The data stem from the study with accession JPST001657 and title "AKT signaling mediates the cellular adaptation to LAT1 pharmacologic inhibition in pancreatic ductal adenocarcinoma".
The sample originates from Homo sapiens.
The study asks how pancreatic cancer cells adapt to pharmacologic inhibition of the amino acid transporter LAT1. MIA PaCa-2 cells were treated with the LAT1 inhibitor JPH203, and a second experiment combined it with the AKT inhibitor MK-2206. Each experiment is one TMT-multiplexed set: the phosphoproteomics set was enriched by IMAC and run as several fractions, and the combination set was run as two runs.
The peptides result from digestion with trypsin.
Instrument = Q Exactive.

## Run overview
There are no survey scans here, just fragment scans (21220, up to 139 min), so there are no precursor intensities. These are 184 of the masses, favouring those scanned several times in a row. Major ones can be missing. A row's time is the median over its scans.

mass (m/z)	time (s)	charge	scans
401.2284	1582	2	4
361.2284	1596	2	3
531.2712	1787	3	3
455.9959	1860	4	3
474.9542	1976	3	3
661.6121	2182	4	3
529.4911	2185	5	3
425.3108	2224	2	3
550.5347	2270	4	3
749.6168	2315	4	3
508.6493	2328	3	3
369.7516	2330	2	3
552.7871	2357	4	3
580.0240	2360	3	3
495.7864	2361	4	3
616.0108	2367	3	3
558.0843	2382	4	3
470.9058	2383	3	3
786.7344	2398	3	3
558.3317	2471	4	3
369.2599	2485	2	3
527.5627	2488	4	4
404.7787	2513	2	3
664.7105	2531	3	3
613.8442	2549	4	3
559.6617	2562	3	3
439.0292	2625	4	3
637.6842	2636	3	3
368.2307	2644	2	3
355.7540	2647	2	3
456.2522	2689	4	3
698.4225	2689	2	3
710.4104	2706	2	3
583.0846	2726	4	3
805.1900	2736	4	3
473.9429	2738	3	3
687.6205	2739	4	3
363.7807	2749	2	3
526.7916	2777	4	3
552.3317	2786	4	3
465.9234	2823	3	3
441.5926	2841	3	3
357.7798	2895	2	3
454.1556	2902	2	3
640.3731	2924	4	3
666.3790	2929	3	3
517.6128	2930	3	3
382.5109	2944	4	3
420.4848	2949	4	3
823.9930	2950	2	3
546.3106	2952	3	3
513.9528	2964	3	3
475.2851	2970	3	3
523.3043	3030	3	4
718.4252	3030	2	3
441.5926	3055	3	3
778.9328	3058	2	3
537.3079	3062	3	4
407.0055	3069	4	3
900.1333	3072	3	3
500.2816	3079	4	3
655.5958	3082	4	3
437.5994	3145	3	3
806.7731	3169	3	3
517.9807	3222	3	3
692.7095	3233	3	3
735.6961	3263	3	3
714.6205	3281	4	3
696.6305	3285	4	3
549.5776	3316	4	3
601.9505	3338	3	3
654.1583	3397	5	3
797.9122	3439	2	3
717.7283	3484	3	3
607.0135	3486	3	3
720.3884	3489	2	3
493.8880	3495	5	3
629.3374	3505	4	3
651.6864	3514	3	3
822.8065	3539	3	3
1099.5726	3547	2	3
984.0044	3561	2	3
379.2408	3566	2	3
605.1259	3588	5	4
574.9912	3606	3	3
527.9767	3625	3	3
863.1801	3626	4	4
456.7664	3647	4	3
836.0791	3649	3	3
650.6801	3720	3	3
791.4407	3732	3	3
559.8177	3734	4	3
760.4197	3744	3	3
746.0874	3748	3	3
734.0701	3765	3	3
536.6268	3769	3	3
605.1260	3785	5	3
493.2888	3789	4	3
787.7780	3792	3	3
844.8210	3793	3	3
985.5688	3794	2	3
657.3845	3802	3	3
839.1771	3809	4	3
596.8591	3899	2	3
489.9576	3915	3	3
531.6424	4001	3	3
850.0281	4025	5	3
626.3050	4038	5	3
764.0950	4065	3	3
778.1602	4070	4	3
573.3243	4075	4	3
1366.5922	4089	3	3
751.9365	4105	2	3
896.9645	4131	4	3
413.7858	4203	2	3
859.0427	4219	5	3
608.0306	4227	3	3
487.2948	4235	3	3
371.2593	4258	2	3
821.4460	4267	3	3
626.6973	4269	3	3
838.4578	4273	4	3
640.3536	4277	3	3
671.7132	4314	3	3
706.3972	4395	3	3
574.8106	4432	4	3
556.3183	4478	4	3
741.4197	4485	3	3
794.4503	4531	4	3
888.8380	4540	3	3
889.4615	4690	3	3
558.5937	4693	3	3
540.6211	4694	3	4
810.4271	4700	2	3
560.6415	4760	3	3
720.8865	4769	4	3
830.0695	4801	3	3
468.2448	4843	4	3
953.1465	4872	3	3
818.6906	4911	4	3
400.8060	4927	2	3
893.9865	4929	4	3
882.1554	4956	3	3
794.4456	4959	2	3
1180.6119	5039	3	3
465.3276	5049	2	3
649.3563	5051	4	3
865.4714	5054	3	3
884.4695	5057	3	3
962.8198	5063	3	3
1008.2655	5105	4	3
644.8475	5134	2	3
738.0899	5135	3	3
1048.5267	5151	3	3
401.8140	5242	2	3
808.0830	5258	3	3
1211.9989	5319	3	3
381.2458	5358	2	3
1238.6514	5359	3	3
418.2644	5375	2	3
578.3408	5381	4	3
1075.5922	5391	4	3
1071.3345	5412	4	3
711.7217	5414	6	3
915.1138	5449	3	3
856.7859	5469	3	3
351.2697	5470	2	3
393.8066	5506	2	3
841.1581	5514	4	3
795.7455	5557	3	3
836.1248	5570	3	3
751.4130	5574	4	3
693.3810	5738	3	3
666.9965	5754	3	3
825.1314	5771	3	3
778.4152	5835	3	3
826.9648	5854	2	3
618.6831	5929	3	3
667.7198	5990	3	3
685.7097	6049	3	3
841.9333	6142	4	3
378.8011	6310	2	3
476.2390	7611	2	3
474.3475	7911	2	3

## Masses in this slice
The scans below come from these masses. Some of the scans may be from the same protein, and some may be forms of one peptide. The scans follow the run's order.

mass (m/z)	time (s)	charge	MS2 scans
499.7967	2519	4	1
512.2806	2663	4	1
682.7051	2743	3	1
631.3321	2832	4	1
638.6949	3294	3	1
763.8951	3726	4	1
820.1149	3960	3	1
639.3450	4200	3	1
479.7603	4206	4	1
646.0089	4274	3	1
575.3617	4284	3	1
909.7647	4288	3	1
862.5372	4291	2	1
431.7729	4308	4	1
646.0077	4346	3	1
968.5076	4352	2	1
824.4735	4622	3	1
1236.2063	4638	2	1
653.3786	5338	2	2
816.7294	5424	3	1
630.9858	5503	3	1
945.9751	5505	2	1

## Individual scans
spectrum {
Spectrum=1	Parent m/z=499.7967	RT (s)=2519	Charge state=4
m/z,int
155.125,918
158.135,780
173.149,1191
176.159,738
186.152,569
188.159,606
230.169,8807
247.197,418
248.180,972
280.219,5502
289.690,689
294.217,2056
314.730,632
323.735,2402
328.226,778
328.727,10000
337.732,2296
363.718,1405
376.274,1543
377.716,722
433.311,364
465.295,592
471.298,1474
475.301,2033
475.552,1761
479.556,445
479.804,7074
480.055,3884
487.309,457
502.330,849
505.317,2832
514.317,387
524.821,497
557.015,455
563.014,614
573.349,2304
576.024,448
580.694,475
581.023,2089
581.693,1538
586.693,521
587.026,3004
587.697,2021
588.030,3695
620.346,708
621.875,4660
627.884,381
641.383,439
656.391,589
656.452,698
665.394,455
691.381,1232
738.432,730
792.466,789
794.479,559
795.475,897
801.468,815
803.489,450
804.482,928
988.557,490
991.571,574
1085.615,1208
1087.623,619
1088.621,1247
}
Match: [+229.1629]-K[+229.1629]S[+79.9663]PPK[+229.1629]ADEK[+229.1629]
Confidence in the match: confident
Source protein: Peptidyl-prolyl cis-trans isomerase G (PPIG, Q13427)
Labelled peaks: 376.274 y1 +K[+229.1629], 505.317 y2 +E, 620.346 y3 +D, 691.381 y4 +A, 524.821 y5(2+) +K[+229.1629], 573.349 y6(2+) +P, 621.875 y7(2+) +P, 294.217 b1(2+) +[+229.1629]-K[+229.1629], 377.716 b2(2+) +S[+79.9663], 487.309 y2-18, 656.391 y8-98(2+), 656.452 b2-98, 328.727 b2-98(2+), 475.301 parent-98(4+), 641.383 int. PK[+229.1629]AD, 738.432 int. PPK[+229.1629]AD, 230.169 tag ion, 475.552 parent-98(4+) 13C

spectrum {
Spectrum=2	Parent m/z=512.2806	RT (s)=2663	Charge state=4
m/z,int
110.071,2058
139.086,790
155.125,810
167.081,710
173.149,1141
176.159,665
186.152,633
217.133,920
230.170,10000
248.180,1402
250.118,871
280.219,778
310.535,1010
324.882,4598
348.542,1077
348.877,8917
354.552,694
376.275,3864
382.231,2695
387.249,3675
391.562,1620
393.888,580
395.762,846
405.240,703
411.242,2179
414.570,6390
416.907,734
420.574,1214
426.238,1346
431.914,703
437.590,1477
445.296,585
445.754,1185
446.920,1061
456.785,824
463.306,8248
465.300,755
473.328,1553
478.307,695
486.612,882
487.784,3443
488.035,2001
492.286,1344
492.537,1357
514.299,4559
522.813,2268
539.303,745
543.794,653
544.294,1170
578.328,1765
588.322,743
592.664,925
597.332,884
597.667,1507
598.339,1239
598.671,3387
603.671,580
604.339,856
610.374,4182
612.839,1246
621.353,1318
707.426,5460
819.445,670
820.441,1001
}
Match: [+229.1629]-K[+229.1629]ADRDQS[+79.9663]PFSK[+229.1629]
Confidence in the match: confident
Source protein: Peptidyl-prolyl cis-trans isomerase G (PPIG, Q13427)
Labelled peaks: 376.275 y1 +K[+229.1629], 463.306 y2 +S, 610.374 y3 +F, 707.426 y4 +P, 387.249 b3(2+) +[+229.1629]-K[+229.1629]AD, 465.300 b4(2+) +R, 310.535 b4(3+), 522.813 b5(2+) +D, 348.877 b5(3+), 391.562 b6(3+) +Q, 445.296 y2-18, 588.322 y8-98(2+), 456.785 b4-17(2+), 514.299 b5-17(2+), 578.328 b6-17(2+), 621.353 b7-98(2+), 487.784 parent-98(4+), 230.170 tag ion, 488.035 parent-98(4+) 13C

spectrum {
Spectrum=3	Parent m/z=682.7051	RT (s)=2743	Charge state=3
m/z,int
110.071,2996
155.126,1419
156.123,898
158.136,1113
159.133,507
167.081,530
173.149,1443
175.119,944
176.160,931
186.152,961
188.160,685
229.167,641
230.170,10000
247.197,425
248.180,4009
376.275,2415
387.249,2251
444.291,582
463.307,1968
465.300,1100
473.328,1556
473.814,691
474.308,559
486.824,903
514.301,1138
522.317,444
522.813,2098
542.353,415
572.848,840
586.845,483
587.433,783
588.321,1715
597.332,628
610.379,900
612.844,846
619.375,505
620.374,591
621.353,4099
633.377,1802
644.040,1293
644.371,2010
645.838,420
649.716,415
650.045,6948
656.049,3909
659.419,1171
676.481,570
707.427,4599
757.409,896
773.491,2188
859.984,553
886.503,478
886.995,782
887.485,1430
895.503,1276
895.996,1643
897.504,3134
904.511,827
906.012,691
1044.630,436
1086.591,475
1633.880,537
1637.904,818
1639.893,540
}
The same neutral mass as scan 2, at another charge. Shared peaks include scan 2's b3(2+), b4(2+), b5(2+), y1, y2, y3 and y4.
Match: [+229.1629]-K[+229.1629]ADRDQS[+79.9663]PFSK[+229.1629]
Confidence in the match: confident
Source protein: Peptidyl-prolyl cis-trans isomerase G (PPIG, Q13427)
Labelled peaks: 376.275 y1 +K[+229.1629], 463.307 y2 +S, 610.379 y3 +F, 707.427 y4 +P, 587.433 b1 +[+229.1629]-K[+229.1629], 773.491 b3 +AD, 387.249 b3(2+), 465.300 b4(2+) +R, 522.813 b5(2+) +D, 586.845 b6(2+) +Q, 904.511 y6-98, 588.321 y8-98(2+), 645.838 y9-98(2+), 514.301 b5-17(2+), 621.353 b7-98(2+), 650.045 parent-98(3+), 230.170 tag ion

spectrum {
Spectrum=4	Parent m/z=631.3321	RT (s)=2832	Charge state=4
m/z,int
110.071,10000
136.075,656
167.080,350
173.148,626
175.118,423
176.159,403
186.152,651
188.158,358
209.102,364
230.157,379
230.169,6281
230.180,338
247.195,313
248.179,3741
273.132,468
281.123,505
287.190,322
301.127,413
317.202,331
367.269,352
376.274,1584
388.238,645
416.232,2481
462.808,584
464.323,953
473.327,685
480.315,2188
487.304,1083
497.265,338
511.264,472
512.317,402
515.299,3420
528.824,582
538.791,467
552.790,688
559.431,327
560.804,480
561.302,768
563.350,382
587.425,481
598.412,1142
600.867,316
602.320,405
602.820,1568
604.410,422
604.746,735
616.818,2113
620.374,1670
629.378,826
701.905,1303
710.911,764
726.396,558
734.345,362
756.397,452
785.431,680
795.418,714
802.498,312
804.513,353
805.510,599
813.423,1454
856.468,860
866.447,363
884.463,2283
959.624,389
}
Match: [+229.1629]-GEVPGGSAHYGGPS[+79.9663]PEK[+229.1629]K[+229.1629] isolated at M+1
Confidence in the match: fairly confident
Source protein: ATP-dependent DNA helicase Q5 (RECQL5, O94762)
Labelled peaks: 376.274 y1 +K[+229.1629], 367.269 y2(2+) +K[+229.1629], 959.624 y4 +PE, 480.315 y4(2+), 287.190 b1 +[+229.1629]-G, 416.232 b2 +E, 515.299 b3 +V, 726.396 b6 +PGG, 813.423 b7 +S, 884.463 b8 +A, 511.264 b9(2+) +H, 563.350 y6-98(2+), 620.374 y8-98(2+), 701.905 y9-98(2+), 795.418 b7-18, 866.447 b8-18, 388.238 a2, 487.304 a3, 785.431 a7, 856.468 a8, 209.102 int. AH, 273.132 int. HY-28, 301.127 int. HY, 110.071 imm(H), 136.075 imm(Y), 230.169 tag ion

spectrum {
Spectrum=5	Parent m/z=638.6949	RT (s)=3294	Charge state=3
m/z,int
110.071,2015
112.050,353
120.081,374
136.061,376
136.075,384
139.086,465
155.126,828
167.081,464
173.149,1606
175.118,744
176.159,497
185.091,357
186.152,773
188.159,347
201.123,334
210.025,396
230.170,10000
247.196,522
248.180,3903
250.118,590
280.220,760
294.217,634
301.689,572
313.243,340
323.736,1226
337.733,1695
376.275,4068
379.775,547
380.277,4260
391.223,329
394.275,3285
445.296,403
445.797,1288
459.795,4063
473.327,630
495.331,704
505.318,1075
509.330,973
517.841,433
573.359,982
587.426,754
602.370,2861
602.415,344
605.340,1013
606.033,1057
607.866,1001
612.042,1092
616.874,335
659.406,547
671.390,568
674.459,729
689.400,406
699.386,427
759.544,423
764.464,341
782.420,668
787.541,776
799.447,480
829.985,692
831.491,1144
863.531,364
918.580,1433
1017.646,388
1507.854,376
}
Match: [+229.1629]-K[+229.1629]SIMVQS[+79.9663]PEK[+229.1629]
Confidence in the match: confident
Source protein: Bifunctional 3'-5' exonuclease/ATP-dependent helicase WRN (WRN, Q14191)
Labelled peaks: 376.275 y1 +K[+229.1629], 505.318 y2 +E, 602.370 y3 +P, 301.689 y3(2+), 587.426 b1 +[+229.1629]-K[+229.1629], 294.217 b1(2+), 674.459 b2 +S, 337.733 b2(2+), 787.541 b3 +I, 394.275 b3(2+), 918.580 b4 +M, 459.795 b4(2+), 1017.646 b5 +V, 509.330 b5(2+), 573.359 b6(2+) +Q, 671.390 y4-98, 799.447 y5-98, 607.866 b7-98(2+), 759.544 a3, 606.033 parent-98(3+), 230.170 tag ion

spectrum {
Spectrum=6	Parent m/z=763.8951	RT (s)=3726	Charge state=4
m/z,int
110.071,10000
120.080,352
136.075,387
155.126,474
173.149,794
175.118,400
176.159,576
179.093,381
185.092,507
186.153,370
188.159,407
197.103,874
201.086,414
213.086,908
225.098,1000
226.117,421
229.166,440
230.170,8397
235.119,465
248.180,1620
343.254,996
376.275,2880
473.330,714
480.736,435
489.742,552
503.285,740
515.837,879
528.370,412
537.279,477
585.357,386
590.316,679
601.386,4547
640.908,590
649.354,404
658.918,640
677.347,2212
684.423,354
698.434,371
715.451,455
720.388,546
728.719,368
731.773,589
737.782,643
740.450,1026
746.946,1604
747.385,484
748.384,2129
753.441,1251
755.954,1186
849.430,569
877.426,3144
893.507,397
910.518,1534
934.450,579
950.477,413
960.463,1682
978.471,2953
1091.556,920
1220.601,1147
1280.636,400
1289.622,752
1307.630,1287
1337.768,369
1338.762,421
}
Match: [+229.1629]-LC[+57.0215]SSAETLESHPDIGK[+229.1629]ST[+79.9663]PQK[+229.1629]
Confidence in the match: leaning
Close rivals: [+229.1629]-LC[+57.0215]SSAETLESHPDIGK[+229.1629]S[+79.9663]TPQK[+229.1629] (doubtful)
Source protein: Histone-lysine N-methyltransferase NSD2 (NSD2, O96028)
Labelled peaks (top candidate): 376.275 y1 +K[+229.1629], 601.386 y3 +PQ, 343.254 b1 +[+229.1629]-L, 503.285 b2 +C[+57.0215], 590.316 b3 +S, 677.347 b4 +S, 748.384 b5 +A, 877.426 b6 +E, 978.471 b7 +T, 1091.556 b8 +L, 1220.601 b9 +E, 1307.630 b10 +S, 728.719 b16(3+), 684.423 y4-98, 755.954 y10-98(2+), 960.463 b7-18, 1289.622 b10-18, 649.354 a4, 720.388 a5, 849.430 a6, 950.477 a7, 185.092 int. PD-28, 197.103 int. SH-28, 201.086 int. AE, 213.086 int. PD, 225.098 int. SH, 226.117 int. PQ, 235.119 int. HP, 528.370 int. IGK[+229.1629], 740.450 int. PDIGK[+229.1629], 110.071 imm(H), 230.170 tag ion

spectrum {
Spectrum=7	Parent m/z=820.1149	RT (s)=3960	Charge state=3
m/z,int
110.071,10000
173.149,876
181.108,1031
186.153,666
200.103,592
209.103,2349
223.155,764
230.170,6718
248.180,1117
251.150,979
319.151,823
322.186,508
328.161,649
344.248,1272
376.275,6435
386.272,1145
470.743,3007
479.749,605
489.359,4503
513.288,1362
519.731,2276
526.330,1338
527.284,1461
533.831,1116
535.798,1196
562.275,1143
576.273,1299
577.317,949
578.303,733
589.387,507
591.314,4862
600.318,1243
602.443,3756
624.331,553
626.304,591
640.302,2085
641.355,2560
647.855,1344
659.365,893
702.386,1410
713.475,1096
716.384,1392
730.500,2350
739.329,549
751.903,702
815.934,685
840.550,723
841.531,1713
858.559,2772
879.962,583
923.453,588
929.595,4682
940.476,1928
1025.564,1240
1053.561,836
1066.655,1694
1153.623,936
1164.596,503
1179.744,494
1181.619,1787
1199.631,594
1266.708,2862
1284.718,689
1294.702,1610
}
Match: [+229.1629]-RAS[+79.9663]DGGANIQLHAQQLLK[+229.1629]
Confidence in the match: confident
Source protein: Serine/threonine-protein kinase SIK3 (SIK3, Q9Y2K2)
Labelled peaks: 376.275 y1 +K[+229.1629], 489.359 y2 +L, 602.443 y3 +L, 730.500 y4 +Q, 858.559 y5 +Q, 929.595 y6 +A, 1066.655 y7 +H, 533.831 y7(2+), 1179.744 y8 +L, 386.272 b1 +[+229.1629]-R, 739.329 b4 +AS[+79.9663]D, 519.731 b8(2+), 576.273 b9(2+) +I, 640.302 b10(2+) +Q, 713.475 y4-17, 841.531 y5-17, 526.330 b3-98, 641.355 b4-98, 940.476 b8-98, 470.743 b8-98(2+), 1053.561 b9-98, 527.284 b9-98(2+), 1181.619 b10-98, 591.314 b10-98(2+), 1294.702 b11-98, 647.855 b11-98(2+), 716.384 b12-98(2+), 751.903 b13-98(2+), 815.934 b14-98(2+), 879.962 b15-98(2+), 181.108 int. HA-28, 200.103 int. AQ, 209.103 int. HA, 223.155 int. LH-28, 251.150 int. LH, 322.186 int. LHA, 328.161 int. AQQ, 110.071 imm(H), 230.170 tag ion

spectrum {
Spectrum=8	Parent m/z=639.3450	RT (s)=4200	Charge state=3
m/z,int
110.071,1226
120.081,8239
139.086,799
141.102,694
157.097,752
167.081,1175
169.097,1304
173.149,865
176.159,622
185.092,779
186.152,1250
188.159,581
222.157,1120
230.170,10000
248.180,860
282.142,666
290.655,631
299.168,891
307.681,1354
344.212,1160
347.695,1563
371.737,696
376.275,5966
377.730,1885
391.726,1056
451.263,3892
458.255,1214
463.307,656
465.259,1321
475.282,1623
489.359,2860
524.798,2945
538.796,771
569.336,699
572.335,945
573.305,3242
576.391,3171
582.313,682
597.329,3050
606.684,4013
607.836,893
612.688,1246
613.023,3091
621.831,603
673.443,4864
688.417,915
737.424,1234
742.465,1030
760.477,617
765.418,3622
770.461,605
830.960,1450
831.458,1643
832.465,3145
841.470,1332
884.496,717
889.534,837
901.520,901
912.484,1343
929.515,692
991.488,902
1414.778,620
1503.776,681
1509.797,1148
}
Match: [+229.1629]-NNRPAFFS[+79.9663]PSLK[+229.1629]
Confidence in the match: confident
Source protein: Uncharacterized protein KIAA0930 (KIAA0930, Q6ICG6)
Labelled peaks: 376.275 y1 +K[+229.1629], 489.359 y2 +L, 576.391 y3 +S, 673.443 y4 +P, 344.212 b1 +[+229.1629]-N, 458.255 b2 +N, 307.681 b3(2+) +R, 391.726 b5(2+) +PA, 929.515 b6 +F, 465.259 b6(2+), 538.796 b7(2+) +F, 742.465 y5-98, 371.737 y5-98(2+), 889.534 y6-98, 597.329 b3-17, 299.168 b3-17(2+), 347.695 b4-17(2+), 765.418 b5-17, 912.484 b6-17, 573.305 b8-98(2+), 621.831 b9-98(2+), 901.520 a6, 606.684 parent-98(3+), 141.102 int. PA-28, 157.097 int. PS-28, 167.081 int. PS-18, 169.097 int. PA, 185.092 int. PS, 120.081 imm(F), 230.170 tag ion

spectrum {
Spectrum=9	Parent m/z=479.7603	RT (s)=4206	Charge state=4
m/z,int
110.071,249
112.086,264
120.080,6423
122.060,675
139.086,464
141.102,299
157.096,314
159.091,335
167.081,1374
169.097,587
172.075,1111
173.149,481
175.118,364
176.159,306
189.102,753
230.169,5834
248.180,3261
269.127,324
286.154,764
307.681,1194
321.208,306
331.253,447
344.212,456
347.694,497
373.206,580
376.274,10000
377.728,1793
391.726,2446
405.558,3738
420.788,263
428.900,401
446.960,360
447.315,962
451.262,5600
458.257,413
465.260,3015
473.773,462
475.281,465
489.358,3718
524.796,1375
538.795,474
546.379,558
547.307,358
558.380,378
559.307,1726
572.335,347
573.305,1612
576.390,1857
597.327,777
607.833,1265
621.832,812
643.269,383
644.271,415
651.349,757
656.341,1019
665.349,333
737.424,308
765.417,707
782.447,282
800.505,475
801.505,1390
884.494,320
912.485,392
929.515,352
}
Same neutral mass as scan 8, at another charge and at about the same time. Shared peaks include scan 8's b3(2+), b5(2+), b6, b6(2+), b7(2+), y1, y2 and y3.
Match: [+229.1629]-NNRPAFFS[+79.9663]PSLK[+229.1629]
Confidence in the match: confident
Source protein: Uncharacterized protein KIAA0930 (KIAA0930, Q6ICG6)
Labelled peaks: 376.274 y1 +K[+229.1629], 489.358 y2 +L, 576.390 y3 +S, 344.212 b1 +[+229.1629]-N, 458.257 b2 +N, 307.681 b3(2+) +R, 782.447 b5 +PA, 391.726 b5(2+), 929.515 b6 +F, 465.260 b6(2+), 538.795 b7(2+) +F, 558.380 y3-18, 597.327 b3-17, 347.694 b4-17(2+), 765.417 b5-17, 912.485 b6-17, 573.305 b8-98(2+), 621.832 b9-98(2+), 665.349 b10-98(2+), 141.102 int. PA-28, 169.097 int. PA, 112.086 imm(R-17), 120.080 imm(F), 230.169 tag ion

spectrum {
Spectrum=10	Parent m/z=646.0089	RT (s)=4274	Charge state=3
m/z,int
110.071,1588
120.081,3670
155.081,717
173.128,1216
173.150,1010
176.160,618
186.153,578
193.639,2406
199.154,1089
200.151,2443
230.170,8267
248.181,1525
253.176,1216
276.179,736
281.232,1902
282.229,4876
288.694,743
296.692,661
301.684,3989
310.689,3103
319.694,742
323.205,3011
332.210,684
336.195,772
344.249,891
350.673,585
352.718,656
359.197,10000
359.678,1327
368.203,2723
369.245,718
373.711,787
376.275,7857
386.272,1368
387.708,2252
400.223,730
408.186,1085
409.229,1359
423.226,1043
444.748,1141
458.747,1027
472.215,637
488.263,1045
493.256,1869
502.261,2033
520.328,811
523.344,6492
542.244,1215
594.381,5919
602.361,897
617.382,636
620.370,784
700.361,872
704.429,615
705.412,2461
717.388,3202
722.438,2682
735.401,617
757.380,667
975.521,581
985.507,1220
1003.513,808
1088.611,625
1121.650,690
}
Match: [+229.1629]-RFS[+79.9663]DGAASIQAFK[+229.1629]
Confidence in the match: confident
Source protein: Serine/threonine-protein kinase SIK3 (SIK3, Q9Y2K2)
Labelled peaks: 376.275 y1 +K[+229.1629], 523.344 y2 +F, 594.381 y3 +A, 722.438 y4 +Q, 1121.650 y9, 386.272 b1 +[+229.1629]-R, 193.639 b1(2+), 350.673 b3(2+) +FS[+79.9663], 408.186 b4(2+) +D, 472.215 b6(2+) +GA, 704.429 y4-18, 705.412 y4-17, 602.361 b3-98, 301.684 b3-98(2+), 717.388 b4-98, 359.197 b4-98(2+), 387.708 b5-98(2+), 423.226 b6-98(2+), 458.747 b7-98(2+), 1003.513 b8-98, 502.261 b8-98(2+), 542.244 b8-18(2+), 120.081 imm(F), 230.170 tag ion

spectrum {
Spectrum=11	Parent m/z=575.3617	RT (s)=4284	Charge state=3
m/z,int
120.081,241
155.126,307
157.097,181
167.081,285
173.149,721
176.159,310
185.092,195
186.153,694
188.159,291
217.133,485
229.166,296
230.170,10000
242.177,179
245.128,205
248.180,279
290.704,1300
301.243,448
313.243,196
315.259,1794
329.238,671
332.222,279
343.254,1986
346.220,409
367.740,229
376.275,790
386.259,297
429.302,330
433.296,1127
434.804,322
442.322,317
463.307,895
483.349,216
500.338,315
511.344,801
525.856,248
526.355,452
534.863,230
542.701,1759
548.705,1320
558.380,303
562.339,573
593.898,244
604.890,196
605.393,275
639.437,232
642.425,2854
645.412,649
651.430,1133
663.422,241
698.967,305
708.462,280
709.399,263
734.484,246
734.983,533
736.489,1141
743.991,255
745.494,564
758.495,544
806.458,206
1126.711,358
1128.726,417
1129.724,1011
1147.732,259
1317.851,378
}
Match: [+229.1629]-LPAK[+229.1629]LS[+79.9663]ISK[+229.1629]
Confidence in the match: fairly confident
Source protein: Caveolae-associated protein 1 (CAVIN1, Q6NZI2)
Labelled peaks: 376.275 y1 +K[+229.1629], 463.307 y2 +S, 343.254 b1 +[+229.1629]-L, 511.344 b3 +PA, 434.804 b4(2+) +K[+229.1629], 558.380 y3-18, 645.412 y4-98, 758.495 y5-98, 593.898 y7-98(2+), 642.425 y8-98(2+), 525.856 b6-98(2+), 315.259 a1, 483.349 a3, 542.701 parent-98(3+), 526.355 int. PAK[+229.1629], 639.437 int. PAK[+229.1629]L, 230.170 tag ion

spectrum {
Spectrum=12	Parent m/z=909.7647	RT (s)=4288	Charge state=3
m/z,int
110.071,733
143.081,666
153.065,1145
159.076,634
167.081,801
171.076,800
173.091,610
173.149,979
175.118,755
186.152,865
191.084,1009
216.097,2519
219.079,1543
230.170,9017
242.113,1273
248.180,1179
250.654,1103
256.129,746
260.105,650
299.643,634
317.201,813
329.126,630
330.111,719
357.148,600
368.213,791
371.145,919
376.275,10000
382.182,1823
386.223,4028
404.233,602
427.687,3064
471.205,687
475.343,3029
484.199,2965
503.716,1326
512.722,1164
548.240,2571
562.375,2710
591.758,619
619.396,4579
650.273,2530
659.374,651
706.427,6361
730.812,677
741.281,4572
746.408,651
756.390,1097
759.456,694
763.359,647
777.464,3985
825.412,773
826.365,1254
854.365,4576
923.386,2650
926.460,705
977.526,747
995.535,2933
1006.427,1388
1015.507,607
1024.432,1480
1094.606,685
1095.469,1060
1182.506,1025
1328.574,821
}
Match: [+229.1629]-SS[+79.9663]PC[+57.0215]LSTASQMSSVSMASGSVK[+229.1629]
Confidence in the match: confident
Source protein: Calmodulin-regulated spectrin-associated protein 1 (CAMSAP1, Q5T5Y3)
Labelled peaks: 376.275 y1 +K[+229.1629], 475.343 y2 +V, 562.375 y3 +S, 619.396 y4 +G, 706.427 y5 +S, 777.464 y6 +A, 995.535 y8 +SM, 1094.606 y9 +V, 317.201 b1 +[+229.1629]-S, 484.199 b2 +S[+79.9663], 741.281 b4 +PC[+57.0215], 854.365 b5 +L, 1328.574 b10, 759.456 y6-18, 977.526 y8-18, 386.223 b2-98, 756.390 b5-98, 923.386 b6-18, 1024.432 b7-18, 1015.507 b8-98, 1095.469 b8-18, 1182.506 b9-18, 159.076 int. AS, 173.091 int. TA, 191.084 int. MS-28, 216.097 int. SQ, 219.079 int. MS, 260.105 int. QM, 230.170 tag ion

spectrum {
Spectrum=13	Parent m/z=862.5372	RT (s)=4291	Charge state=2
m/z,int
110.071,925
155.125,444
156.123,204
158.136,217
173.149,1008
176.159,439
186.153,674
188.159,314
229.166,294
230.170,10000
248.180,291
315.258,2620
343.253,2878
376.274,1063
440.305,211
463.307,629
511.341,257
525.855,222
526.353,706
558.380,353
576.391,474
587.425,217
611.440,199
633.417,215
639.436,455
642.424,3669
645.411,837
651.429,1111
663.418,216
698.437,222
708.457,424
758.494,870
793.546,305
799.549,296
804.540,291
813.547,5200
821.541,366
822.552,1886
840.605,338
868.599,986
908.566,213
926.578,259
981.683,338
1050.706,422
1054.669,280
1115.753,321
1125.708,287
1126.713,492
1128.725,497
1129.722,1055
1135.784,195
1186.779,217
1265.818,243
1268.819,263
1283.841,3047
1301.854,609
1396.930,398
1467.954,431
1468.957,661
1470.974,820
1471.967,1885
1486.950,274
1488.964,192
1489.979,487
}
Same neutral mass as scan 11, in a different charge state and at about the same time. Recurring here: scan 11's b1, b3, y1 and y2.
Match: [+229.1629]-LPAK[+229.1629]LS[+79.9663]ISK[+229.1629]
Confidence in the match: confident
Source protein: Caveolae-associated protein 1 (CAVIN1, Q6NZI2)
Labelled peaks: 376.274 y1 +K[+229.1629], 463.307 y2 +S, 576.391 y3 +I, 343.253 b1 +[+229.1629]-L, 440.305 b2 +P, 511.341 b3 +A, 868.599 b4 +K[+229.1629], 981.683 b5 +L, 558.380 y3-18, 645.411 y4-98, 758.494 y5-98, 1115.753 y6-98, 1186.779 y7-98, 1283.841 y8-98, 642.424 y8-98(2+), 1050.706 b6-98, 525.855 b6-98(2+), 315.258 a1, 840.605 a4, 813.547 parent-98(2+), 526.353 int. PAK[+229.1629], 639.436 int. PAK[+229.1629]L, 230.170 tag ion

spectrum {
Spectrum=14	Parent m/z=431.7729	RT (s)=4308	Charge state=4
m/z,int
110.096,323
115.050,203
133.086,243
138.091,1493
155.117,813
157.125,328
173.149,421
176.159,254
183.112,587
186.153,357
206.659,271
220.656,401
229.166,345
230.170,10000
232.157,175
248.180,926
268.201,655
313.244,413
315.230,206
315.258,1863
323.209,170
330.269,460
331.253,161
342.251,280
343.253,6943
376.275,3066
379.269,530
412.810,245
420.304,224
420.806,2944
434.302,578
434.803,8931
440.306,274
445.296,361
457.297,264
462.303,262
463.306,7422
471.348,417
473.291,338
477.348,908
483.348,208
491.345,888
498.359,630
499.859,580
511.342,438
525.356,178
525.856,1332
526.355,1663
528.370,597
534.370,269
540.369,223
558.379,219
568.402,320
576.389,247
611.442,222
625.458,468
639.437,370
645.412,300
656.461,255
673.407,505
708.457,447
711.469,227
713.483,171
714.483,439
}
Same neutral mass as scan 11, at another charge and at about the same time. Recurring here: scan 11's b1, b3, b4(2+), y1 and y2.
Match: [+229.1629]-LPAK[+229.1629]LS[+79.9663]ISK[+229.1629]
Confidence in the match: confident
Source protein: Caveolae-associated protein 1 (CAVIN1, Q6NZI2)
Labelled peaks: 376.275 y1 +K[+229.1629], 463.306 y2 +S, 232.157 y2(2+), 576.389 y3 +I, 343.253 b1 +[+229.1629]-L, 440.306 b2 +P, 511.342 b3 +A, 434.803 b4(2+) +K[+229.1629], 491.345 b5(2+) +L, 445.296 y2-18, 558.379 y3-18, 645.412 y4-98, 323.209 y4-98(2+), 525.856 b6-98(2+), 315.258 a1, 483.348 a3, 471.348 int. K[+229.1629]L, 526.355 int. PAK[+229.1629], 639.437 int. PAK[+229.1629]L, 230.170 tag ion

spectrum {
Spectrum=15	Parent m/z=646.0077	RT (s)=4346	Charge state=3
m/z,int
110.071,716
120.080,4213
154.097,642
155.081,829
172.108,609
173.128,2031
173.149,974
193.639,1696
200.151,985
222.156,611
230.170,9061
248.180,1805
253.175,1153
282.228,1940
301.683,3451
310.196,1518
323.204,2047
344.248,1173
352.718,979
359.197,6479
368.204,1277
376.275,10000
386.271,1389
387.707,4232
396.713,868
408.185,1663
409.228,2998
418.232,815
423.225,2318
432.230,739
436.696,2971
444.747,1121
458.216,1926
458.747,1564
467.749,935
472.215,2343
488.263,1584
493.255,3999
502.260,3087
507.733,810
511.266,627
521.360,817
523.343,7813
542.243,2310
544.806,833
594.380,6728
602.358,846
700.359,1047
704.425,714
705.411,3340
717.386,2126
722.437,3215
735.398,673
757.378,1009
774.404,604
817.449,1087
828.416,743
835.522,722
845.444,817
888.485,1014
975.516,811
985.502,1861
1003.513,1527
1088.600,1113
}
Same precursor as scan 10. Shared peaks include scan 10's b1, b1(2+), b4(2+), b6(2+), y1, y2, y3 and y4.
Match: [+229.1629]-RFS[+79.9663]DGAASIQAFK[+229.1629]
Confidence in the match: confident
Source protein: Serine/threonine-protein kinase SIK3 (SIK3, Q9Y2K2)
Labelled peaks: 376.275 y1 +K[+229.1629], 523.343 y2 +F, 594.380 y3 +A, 722.437 y4 +Q, 835.522 y5 +I, 386.271 b1 +[+229.1629]-R, 193.639 b1(2+), 408.185 b4(2+) +FS[+79.9663]D, 436.696 b5(2+) +G, 472.215 b6(2+) +A, 507.733 b7(2+) +A, 704.425 y4-18, 705.411 y4-17, 602.358 b3-98, 301.683 b3-98(2+), 717.386 b4-98, 359.197 b4-98(2+), 774.404 b5-98, 387.707 b5-98(2+), 845.444 b6-98, 423.225 b6-98(2+), 458.747 b7-98(2+), 1003.513 b8-98, 502.260 b8-98(2+), 542.243 b8-18(2+), 120.080 imm(F), 230.170 tag ion

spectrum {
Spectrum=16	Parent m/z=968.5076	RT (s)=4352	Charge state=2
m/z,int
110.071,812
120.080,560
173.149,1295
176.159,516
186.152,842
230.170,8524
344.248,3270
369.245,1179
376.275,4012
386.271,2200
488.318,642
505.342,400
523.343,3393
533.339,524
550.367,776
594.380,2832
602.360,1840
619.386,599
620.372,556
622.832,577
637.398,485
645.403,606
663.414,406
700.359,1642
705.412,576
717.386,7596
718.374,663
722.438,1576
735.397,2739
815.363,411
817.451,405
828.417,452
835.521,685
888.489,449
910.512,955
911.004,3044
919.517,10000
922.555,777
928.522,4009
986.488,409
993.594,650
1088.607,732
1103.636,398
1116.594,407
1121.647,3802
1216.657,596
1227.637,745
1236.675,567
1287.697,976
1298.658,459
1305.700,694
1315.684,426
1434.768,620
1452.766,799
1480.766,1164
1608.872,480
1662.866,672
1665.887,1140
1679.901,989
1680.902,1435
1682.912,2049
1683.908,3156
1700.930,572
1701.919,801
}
The same neutral mass as scan 15, at another charge and at about the same time. Shared peaks include scan 15's b1, y1, y2, y3, y4 and y5.
Match: [+229.1629]-RFS[+79.9663]DGAASIQAFK[+229.1629]
Confidence in the match: confident
Source protein: Serine/threonine-protein kinase SIK3 (SIK3, Q9Y2K2)
Labelled peaks: 376.275 y1 +K[+229.1629], 523.343 y2 +F, 594.380 y3 +A, 722.438 y4 +Q, 835.521 y5 +I, 922.555 y6 +S, 993.594 y7 +A, 1121.647 y9 +GA, 1236.675 y10 +D, 386.271 b1 +[+229.1629]-R, 533.339 b2 +F, 815.363 b4 +S[+79.9663]D, 705.412 y4-17, 1103.636 y9-18, 1305.700 y11-98, 1452.766 y12-98, 602.360 b3-98, 717.386 b4-98, 1116.594 b9-98, 622.832 b10-98(2+), 1315.684 b11-98, 505.342 a2, 919.517 parent-98(2+), 120.080 imm(F), 230.170 tag ion

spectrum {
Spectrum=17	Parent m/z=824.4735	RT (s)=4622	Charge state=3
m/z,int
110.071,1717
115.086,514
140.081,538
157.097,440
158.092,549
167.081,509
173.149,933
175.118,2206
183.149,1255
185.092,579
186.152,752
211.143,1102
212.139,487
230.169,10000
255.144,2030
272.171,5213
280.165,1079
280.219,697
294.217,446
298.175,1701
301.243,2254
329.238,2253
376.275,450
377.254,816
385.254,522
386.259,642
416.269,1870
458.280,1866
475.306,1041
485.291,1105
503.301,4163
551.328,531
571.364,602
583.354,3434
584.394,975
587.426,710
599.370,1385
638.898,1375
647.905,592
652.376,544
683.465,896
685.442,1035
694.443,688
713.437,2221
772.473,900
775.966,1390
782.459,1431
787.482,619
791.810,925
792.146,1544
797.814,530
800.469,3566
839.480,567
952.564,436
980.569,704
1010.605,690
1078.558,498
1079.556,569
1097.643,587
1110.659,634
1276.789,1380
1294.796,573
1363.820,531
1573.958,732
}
Match: [+229.1629]-VSSPLSPLSPGIK[+229.1629]S[+79.9663]PTIPR
Confidence in the match: fairly confident
Source protein: CTTNBP2 N-terminal-like protein (CTTNBP2NL, Q9P2B4)
Labelled peaks: 175.118 y1 +R, 272.171 y2 +P, 385.254 y3 +I, 583.354 y5 +PT, 329.238 b1 +[+229.1629]-V, 416.269 b2 +S, 503.301 b3 +S, 713.437 b5 +PL, 800.469 b6 +S, 1010.605 b8 +PL, 1097.643 b9 +S, 158.092 y1-17, 255.144 y2-17, 652.376 y6-98, 1276.789 y10-98, 638.898 y10-98(2+), 1363.820 y11-98, 1573.958 y13-98, 787.482 y13-98(2+), 485.291 b3-18, 782.459 b6-18, 301.243 a1, 475.306 a3, 685.442 a5, 772.473 a6, 791.810 parent-98(3+), 157.097 int. SP-28, 167.081 int. SP-18, 183.149 int. PL-28, 185.092 int. SP, 211.143 int. PL, 280.165 int. SPL-18, 298.175 int. SPL, 230.169 tag ion, 792.146 parent-98(3+) 13C

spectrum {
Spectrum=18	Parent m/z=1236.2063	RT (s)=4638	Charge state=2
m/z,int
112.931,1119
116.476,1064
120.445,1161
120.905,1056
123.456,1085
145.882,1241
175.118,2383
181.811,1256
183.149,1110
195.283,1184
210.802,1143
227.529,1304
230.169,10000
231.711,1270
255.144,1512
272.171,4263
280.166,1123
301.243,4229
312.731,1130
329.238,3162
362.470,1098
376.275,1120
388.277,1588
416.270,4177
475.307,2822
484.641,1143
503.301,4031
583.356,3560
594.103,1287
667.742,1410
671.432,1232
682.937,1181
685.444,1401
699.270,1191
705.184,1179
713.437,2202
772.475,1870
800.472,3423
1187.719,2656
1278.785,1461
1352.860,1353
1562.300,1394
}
The same neutral mass as scan 17, at another charge and at about the same time. The peaks in common include scan 17's b1, b2, b3, b5, b6, y1, y2 and y5.
Match: [+229.1629]-VSSPLSPLSPGIK[+229.1629]S[+79.9663]PTIPR
Confidence in the match: leaning
Close rivals: [+229.1629]-VSSPLSPLS[+79.9663]PGIK[+229.1629]SPTIPR (doubtful)
Source protein: CTTNBP2 N-terminal-like protein (CTTNBP2NL, Q9P2B4)
Labelled peaks (top candidate): 175.118 y1 +R, 272.171 y2 +P, 583.356 y5 +PTI, 329.238 b1 +[+229.1629]-V, 416.270 b2 +S, 503.301 b3 +S, 713.437 b5 +PL, 800.472 b6 +S, 255.144 y2-17, 301.243 a1, 388.277 a2, 475.307 a3, 685.444 a5, 772.475 a6, 230.169 tag ion

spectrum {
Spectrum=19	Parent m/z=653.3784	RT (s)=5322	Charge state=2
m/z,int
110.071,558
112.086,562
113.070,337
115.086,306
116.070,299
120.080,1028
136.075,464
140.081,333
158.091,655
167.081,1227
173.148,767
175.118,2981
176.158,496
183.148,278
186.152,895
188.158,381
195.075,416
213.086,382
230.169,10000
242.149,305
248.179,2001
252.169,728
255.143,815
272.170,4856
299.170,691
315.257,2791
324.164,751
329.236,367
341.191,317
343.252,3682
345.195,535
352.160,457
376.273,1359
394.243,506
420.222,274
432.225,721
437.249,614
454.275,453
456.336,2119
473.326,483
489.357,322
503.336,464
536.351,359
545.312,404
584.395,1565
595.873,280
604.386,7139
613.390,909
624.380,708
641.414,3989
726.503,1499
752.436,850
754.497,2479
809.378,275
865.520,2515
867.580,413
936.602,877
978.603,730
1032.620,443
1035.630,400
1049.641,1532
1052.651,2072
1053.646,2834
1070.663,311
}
Match: [+229.1629]-ILQGLLS[+79.9663]PR
Confidence in the match: confident
Source protein: Serine/threonine-protein kinase SIK3 (SIK3, Q9Y2K2)
Labelled peaks: 175.118 y1 +R, 272.170 y2 +P, 343.252 b1 +[+229.1629]-I, 456.336 b2 +L, 584.395 b3 +Q, 641.414 b4 +G, 754.497 b5 +L, 867.580 b6 +L, 158.091 y1-17, 255.143 y2-17, 341.191 y3-98, 454.275 y4-98, 324.164 y5-18(2+), 752.436 y7-98, 865.520 y8-98, 936.602 b7-98, 315.257 a1, 726.503 a5, 604.386 parent-98(2+), 242.149 int. LQ, 299.170 int. LQG, 112.086 imm(R-17), 230.169 tag ion

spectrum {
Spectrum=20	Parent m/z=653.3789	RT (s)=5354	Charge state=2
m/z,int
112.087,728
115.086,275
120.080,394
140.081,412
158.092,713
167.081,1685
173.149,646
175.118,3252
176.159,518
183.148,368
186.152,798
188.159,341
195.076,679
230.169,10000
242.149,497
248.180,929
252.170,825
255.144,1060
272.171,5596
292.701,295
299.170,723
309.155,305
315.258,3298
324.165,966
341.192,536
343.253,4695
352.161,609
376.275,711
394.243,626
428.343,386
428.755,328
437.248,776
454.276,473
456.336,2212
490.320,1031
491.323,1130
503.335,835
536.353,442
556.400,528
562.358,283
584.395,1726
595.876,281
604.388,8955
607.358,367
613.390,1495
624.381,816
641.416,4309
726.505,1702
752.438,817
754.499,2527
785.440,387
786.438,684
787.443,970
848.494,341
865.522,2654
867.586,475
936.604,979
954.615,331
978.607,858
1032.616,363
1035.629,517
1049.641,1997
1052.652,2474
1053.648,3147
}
The same precursor as scan 19. Shared peaks include that scan's b1, b2, b3, b4, b5, b6, y1 and y2.
Match: [+229.1629]-ILQGLLS[+79.9663]PR
Confidence in the match: confident
Source protein: Serine/threonine-protein kinase SIK3 (SIK3, Q9Y2K2)
Labelled peaks: 175.118 y1 +R, 272.171 y2 +P, 343.253 b1 +[+229.1629]-I, 456.336 b2 +L, 584.395 b3 +Q, 641.416 b4 +G, 754.499 b5 +L, 867.586 b6 +L, 158.092 y1-17, 255.144 y2-17, 341.192 y3-98, 454.276 y4-98, 324.165 y5-18(2+), 752.438 y7-98, 865.522 y8-98, 936.604 b7-98, 315.258 a1, 428.343 a2, 556.400 a3, 726.505 a5, 604.388 parent-98(2+), 242.149 int. LQ, 299.170 int. LQG, 112.087 imm(R-17), 230.169 tag ion

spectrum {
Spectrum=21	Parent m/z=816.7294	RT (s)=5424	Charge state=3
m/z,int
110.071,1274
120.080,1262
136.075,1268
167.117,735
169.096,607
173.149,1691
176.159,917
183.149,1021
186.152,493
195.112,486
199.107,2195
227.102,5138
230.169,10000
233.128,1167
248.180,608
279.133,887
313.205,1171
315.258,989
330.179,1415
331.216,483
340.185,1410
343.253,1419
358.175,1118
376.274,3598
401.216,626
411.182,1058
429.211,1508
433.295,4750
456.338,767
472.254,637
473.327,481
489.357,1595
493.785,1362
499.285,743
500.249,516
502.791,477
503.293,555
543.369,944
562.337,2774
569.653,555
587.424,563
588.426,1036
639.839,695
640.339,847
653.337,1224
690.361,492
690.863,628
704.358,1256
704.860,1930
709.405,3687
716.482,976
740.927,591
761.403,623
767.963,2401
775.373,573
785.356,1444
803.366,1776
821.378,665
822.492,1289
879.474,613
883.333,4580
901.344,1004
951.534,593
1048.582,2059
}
Match: [+229.1629]-T[+79.9663]WC[+57.0215]GSPPYAAPELFEGK[+229.1629]
Confidence in the match: tentative
Close rivals: [+229.1629]-TWC[+57.0215]GS[+79.9663]PPYAAPELFEGK[+229.1629] (tentative)
Source protein: Serine/threonine-protein kinase SIK3 (SIK3, Q9Y2K2)
Labelled peaks (top candidate): 376.274 y1 +K[+229.1629], 433.295 y2 +G, 562.337 y3 +E, 709.405 y4 +F, 822.492 y5 +L, 951.534 y6 +E, 1048.582 y7 +P, 411.182 b1 +[+229.1629]-T[+79.9663], 901.344 b5, 499.285 b2-98, 803.366 b5-98, 883.333 b5-18, 340.185 int. PEL, 358.175 int. PPY, 429.211 int. PPYA, 500.249 int. PPYAA, 120.080 imm(F), 136.075 imm(Y), 230.169 tag ion

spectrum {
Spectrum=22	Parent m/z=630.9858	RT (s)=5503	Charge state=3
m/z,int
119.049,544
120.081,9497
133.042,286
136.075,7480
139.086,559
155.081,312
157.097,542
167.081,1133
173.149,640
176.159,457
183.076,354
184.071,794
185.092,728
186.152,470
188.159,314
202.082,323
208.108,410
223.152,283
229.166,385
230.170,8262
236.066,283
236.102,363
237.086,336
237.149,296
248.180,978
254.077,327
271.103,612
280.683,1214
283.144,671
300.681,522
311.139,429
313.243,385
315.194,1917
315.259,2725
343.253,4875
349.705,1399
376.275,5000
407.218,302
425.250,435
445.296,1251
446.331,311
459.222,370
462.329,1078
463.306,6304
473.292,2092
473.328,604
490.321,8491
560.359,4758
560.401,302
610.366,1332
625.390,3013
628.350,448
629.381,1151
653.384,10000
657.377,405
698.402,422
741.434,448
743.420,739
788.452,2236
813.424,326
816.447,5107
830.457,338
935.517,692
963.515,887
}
Match: [+229.1629]-IFYYFSNS[+79.9663]PSK[+229.1629]
Confidence in the match: confident
Source protein: Retinoblastoma-like protein 2 (RBL2, Q08999)
Labelled peaks: 376.275 y1 +K[+229.1629], 463.306 y2 +S, 560.359 y3 +P, 280.683 y3(2+), 343.253 b1 +[+229.1629]-I, 490.321 b2 +F, 653.384 b3 +Y, 816.447 b4 +Y, 963.515 b5 +F, 445.296 y2-18, 223.152 y2-18(2+), 629.381 y4-98, 315.194 y4-98(2+), 743.420 y5-98, 830.457 y6-98, 315.259 a1, 462.329 a2, 625.390 a3, 788.452 a4, 935.517 a5, 157.097 int. PS-28, 167.081 int. PS-18, 184.071 int. SN-18, 185.092 int. PS, 202.082 int. SN, 283.144 int. FY-28, 311.139 int. FY, 120.081 imm(F), 136.075 imm(Y), 230.170 tag ion

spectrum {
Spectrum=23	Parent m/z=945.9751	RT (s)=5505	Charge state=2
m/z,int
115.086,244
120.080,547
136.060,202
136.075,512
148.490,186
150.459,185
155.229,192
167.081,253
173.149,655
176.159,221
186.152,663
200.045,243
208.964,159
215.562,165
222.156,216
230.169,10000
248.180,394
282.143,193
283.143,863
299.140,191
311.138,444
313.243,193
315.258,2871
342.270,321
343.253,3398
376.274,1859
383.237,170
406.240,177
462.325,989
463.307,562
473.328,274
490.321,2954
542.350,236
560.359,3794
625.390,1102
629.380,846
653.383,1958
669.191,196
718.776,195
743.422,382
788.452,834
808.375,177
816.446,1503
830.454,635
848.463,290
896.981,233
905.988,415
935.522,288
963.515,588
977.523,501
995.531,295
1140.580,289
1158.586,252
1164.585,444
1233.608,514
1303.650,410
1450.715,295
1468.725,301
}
Same neutral mass as scan 22, at another charge and at about the same time. The peaks in common include that scan's b1, b2, b3, b4, b5, y1, y2 and y3.
Match: [+229.1629]-IFYYFSNS[+79.9663]PSK[+229.1629]
Confidence in the match: confident
Source protein: Retinoblastoma-like protein 2 (RBL2, Q08999)
Labelled peaks: 376.274 y1 +K[+229.1629], 463.307 y2 +S, 560.359 y3 +P, 343.253 b1 +[+229.1629]-I, 490.321 b2 +F, 653.383 b3 +Y, 816.446 b4 +Y, 963.515 b5 +F, 1164.585 b7 +SN, 542.350 y3-18, 629.380 y4-98, 743.422 y5-98, 830.454 y6-98, 977.523 y7-98, 1140.580 y8-98, 1303.650 y9-98, 1450.715 y10-98, 1233.608 b8-98, 315.258 a1, 462.325 a2, 625.390 a3, 788.452 a4, 935.522 a5, 896.981 parent-98(2+), 283.143 int. FY-28, 311.138 int. FY, 120.080 imm(F), 136.075 imm(Y), 230.169 tag ion

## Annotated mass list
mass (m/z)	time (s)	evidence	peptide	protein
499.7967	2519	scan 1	[+229.1629]-K[+229.1629]S[+79.9663]PPK[+229.1629]ADEK[+229.1629]	PPIG
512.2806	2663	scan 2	[+229.1629]-K[+229.1629]ADRDQS[+79.9663]PFSK[+229.1629]	PPIG
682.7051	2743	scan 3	[+229.1629]-K[+229.1629]ADRDQS[+79.9663]PFSK[+229.1629]	PPIG
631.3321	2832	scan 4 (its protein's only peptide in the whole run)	[+229.1629]-GEVPGGSAHYGGPS[+79.9663]PEK[+229.1629]K[+229.1629] isolated at M+1	RECQL5 (rests on one peptide)
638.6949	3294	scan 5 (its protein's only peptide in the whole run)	[+229.1629]-K[+229.1629]SIMVQS[+79.9663]PEK[+229.1629]	WRN (rests on one peptide)
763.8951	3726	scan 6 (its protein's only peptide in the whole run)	[+229.1629]-LC[+57.0215]SSAETLESHPDIGK[+229.1629]ST[+79.9663]PQK[+229.1629] (site uncertain)	NSD2 (rests on one peptide)
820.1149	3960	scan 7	[+229.1629]-RAS[+79.9663]DGGANIQLHAQQLLK[+229.1629]	SIK3
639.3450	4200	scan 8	[+229.1629]-NNRPAFFS[+79.9663]PSLK[+229.1629]	KIAA0930
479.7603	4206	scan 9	[+229.1629]-NNRPAFFS[+79.9663]PSLK[+229.1629]	KIAA0930
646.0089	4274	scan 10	[+229.1629]-RFS[+79.9663]DGAASIQAFK[+229.1629]	SIK3
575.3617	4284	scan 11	[+229.1629]-LPAK[+229.1629]LS[+79.9663]ISK[+229.1629]	CAVIN1
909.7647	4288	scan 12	[+229.1629]-SS[+79.9663]PC[+57.0215]LSTASQMSSVSMASGSVK[+229.1629]	CAMSAP1
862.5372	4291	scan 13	[+229.1629]-LPAK[+229.1629]LS[+79.9663]ISK[+229.1629]	CAVIN1
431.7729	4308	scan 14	[+229.1629]-LPAK[+229.1629]LS[+79.9663]ISK[+229.1629]	CAVIN1
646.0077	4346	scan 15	[+229.1629]-RFS[+79.9663]DGAASIQAFK[+229.1629]	SIK3
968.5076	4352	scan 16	[+229.1629]-RFS[+79.9663]DGAASIQAFK[+229.1629]	SIK3
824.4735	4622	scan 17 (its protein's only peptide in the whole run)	[+229.1629]-VSSPLSPLSPGIK[+229.1629]S[+79.9663]PTIPR	CTTNBP2NL (rests on one peptide)
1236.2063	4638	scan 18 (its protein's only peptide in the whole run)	[+229.1629]-VSSPLSPLSPGIK[+229.1629]S[+79.9663]PTIPR (site uncertain)	CTTNBP2NL (rests on one peptide)
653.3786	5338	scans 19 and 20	[+229.1629]-ILQGLLS[+79.9663]PR	SIK3
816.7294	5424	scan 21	[+229.1629]-T[+79.9663]WC[+57.0215]GSPPYAAPELFEGK[+229.1629] (site uncertain)	SIK3
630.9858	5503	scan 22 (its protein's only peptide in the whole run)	[+229.1629]-IFYYFSNS[+79.9663]PSK[+229.1629]	RBL2 (rests on one peptide)
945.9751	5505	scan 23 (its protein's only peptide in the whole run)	[+229.1629]-IFYYFSNS[+79.9663]PSK[+229.1629]	RBL2 (rests on one peptide)

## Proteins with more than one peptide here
- Scans 1, 2 and 3: 2 peptides of Peptidyl-prolyl cis-trans isomerase G (PPIG, Q13427). These scans cover residues 289-297 and 681-691 of its 754 residues.
- Scans 7, 10, 15, 16, 19, 20 and 21: 4 peptides of Serine/threonine-protein kinase SIK3 (SIK3, Q9Y2K2). These scans cover residues 221-237, 549-566, 624-636 and 968-976 of its 1321 residues.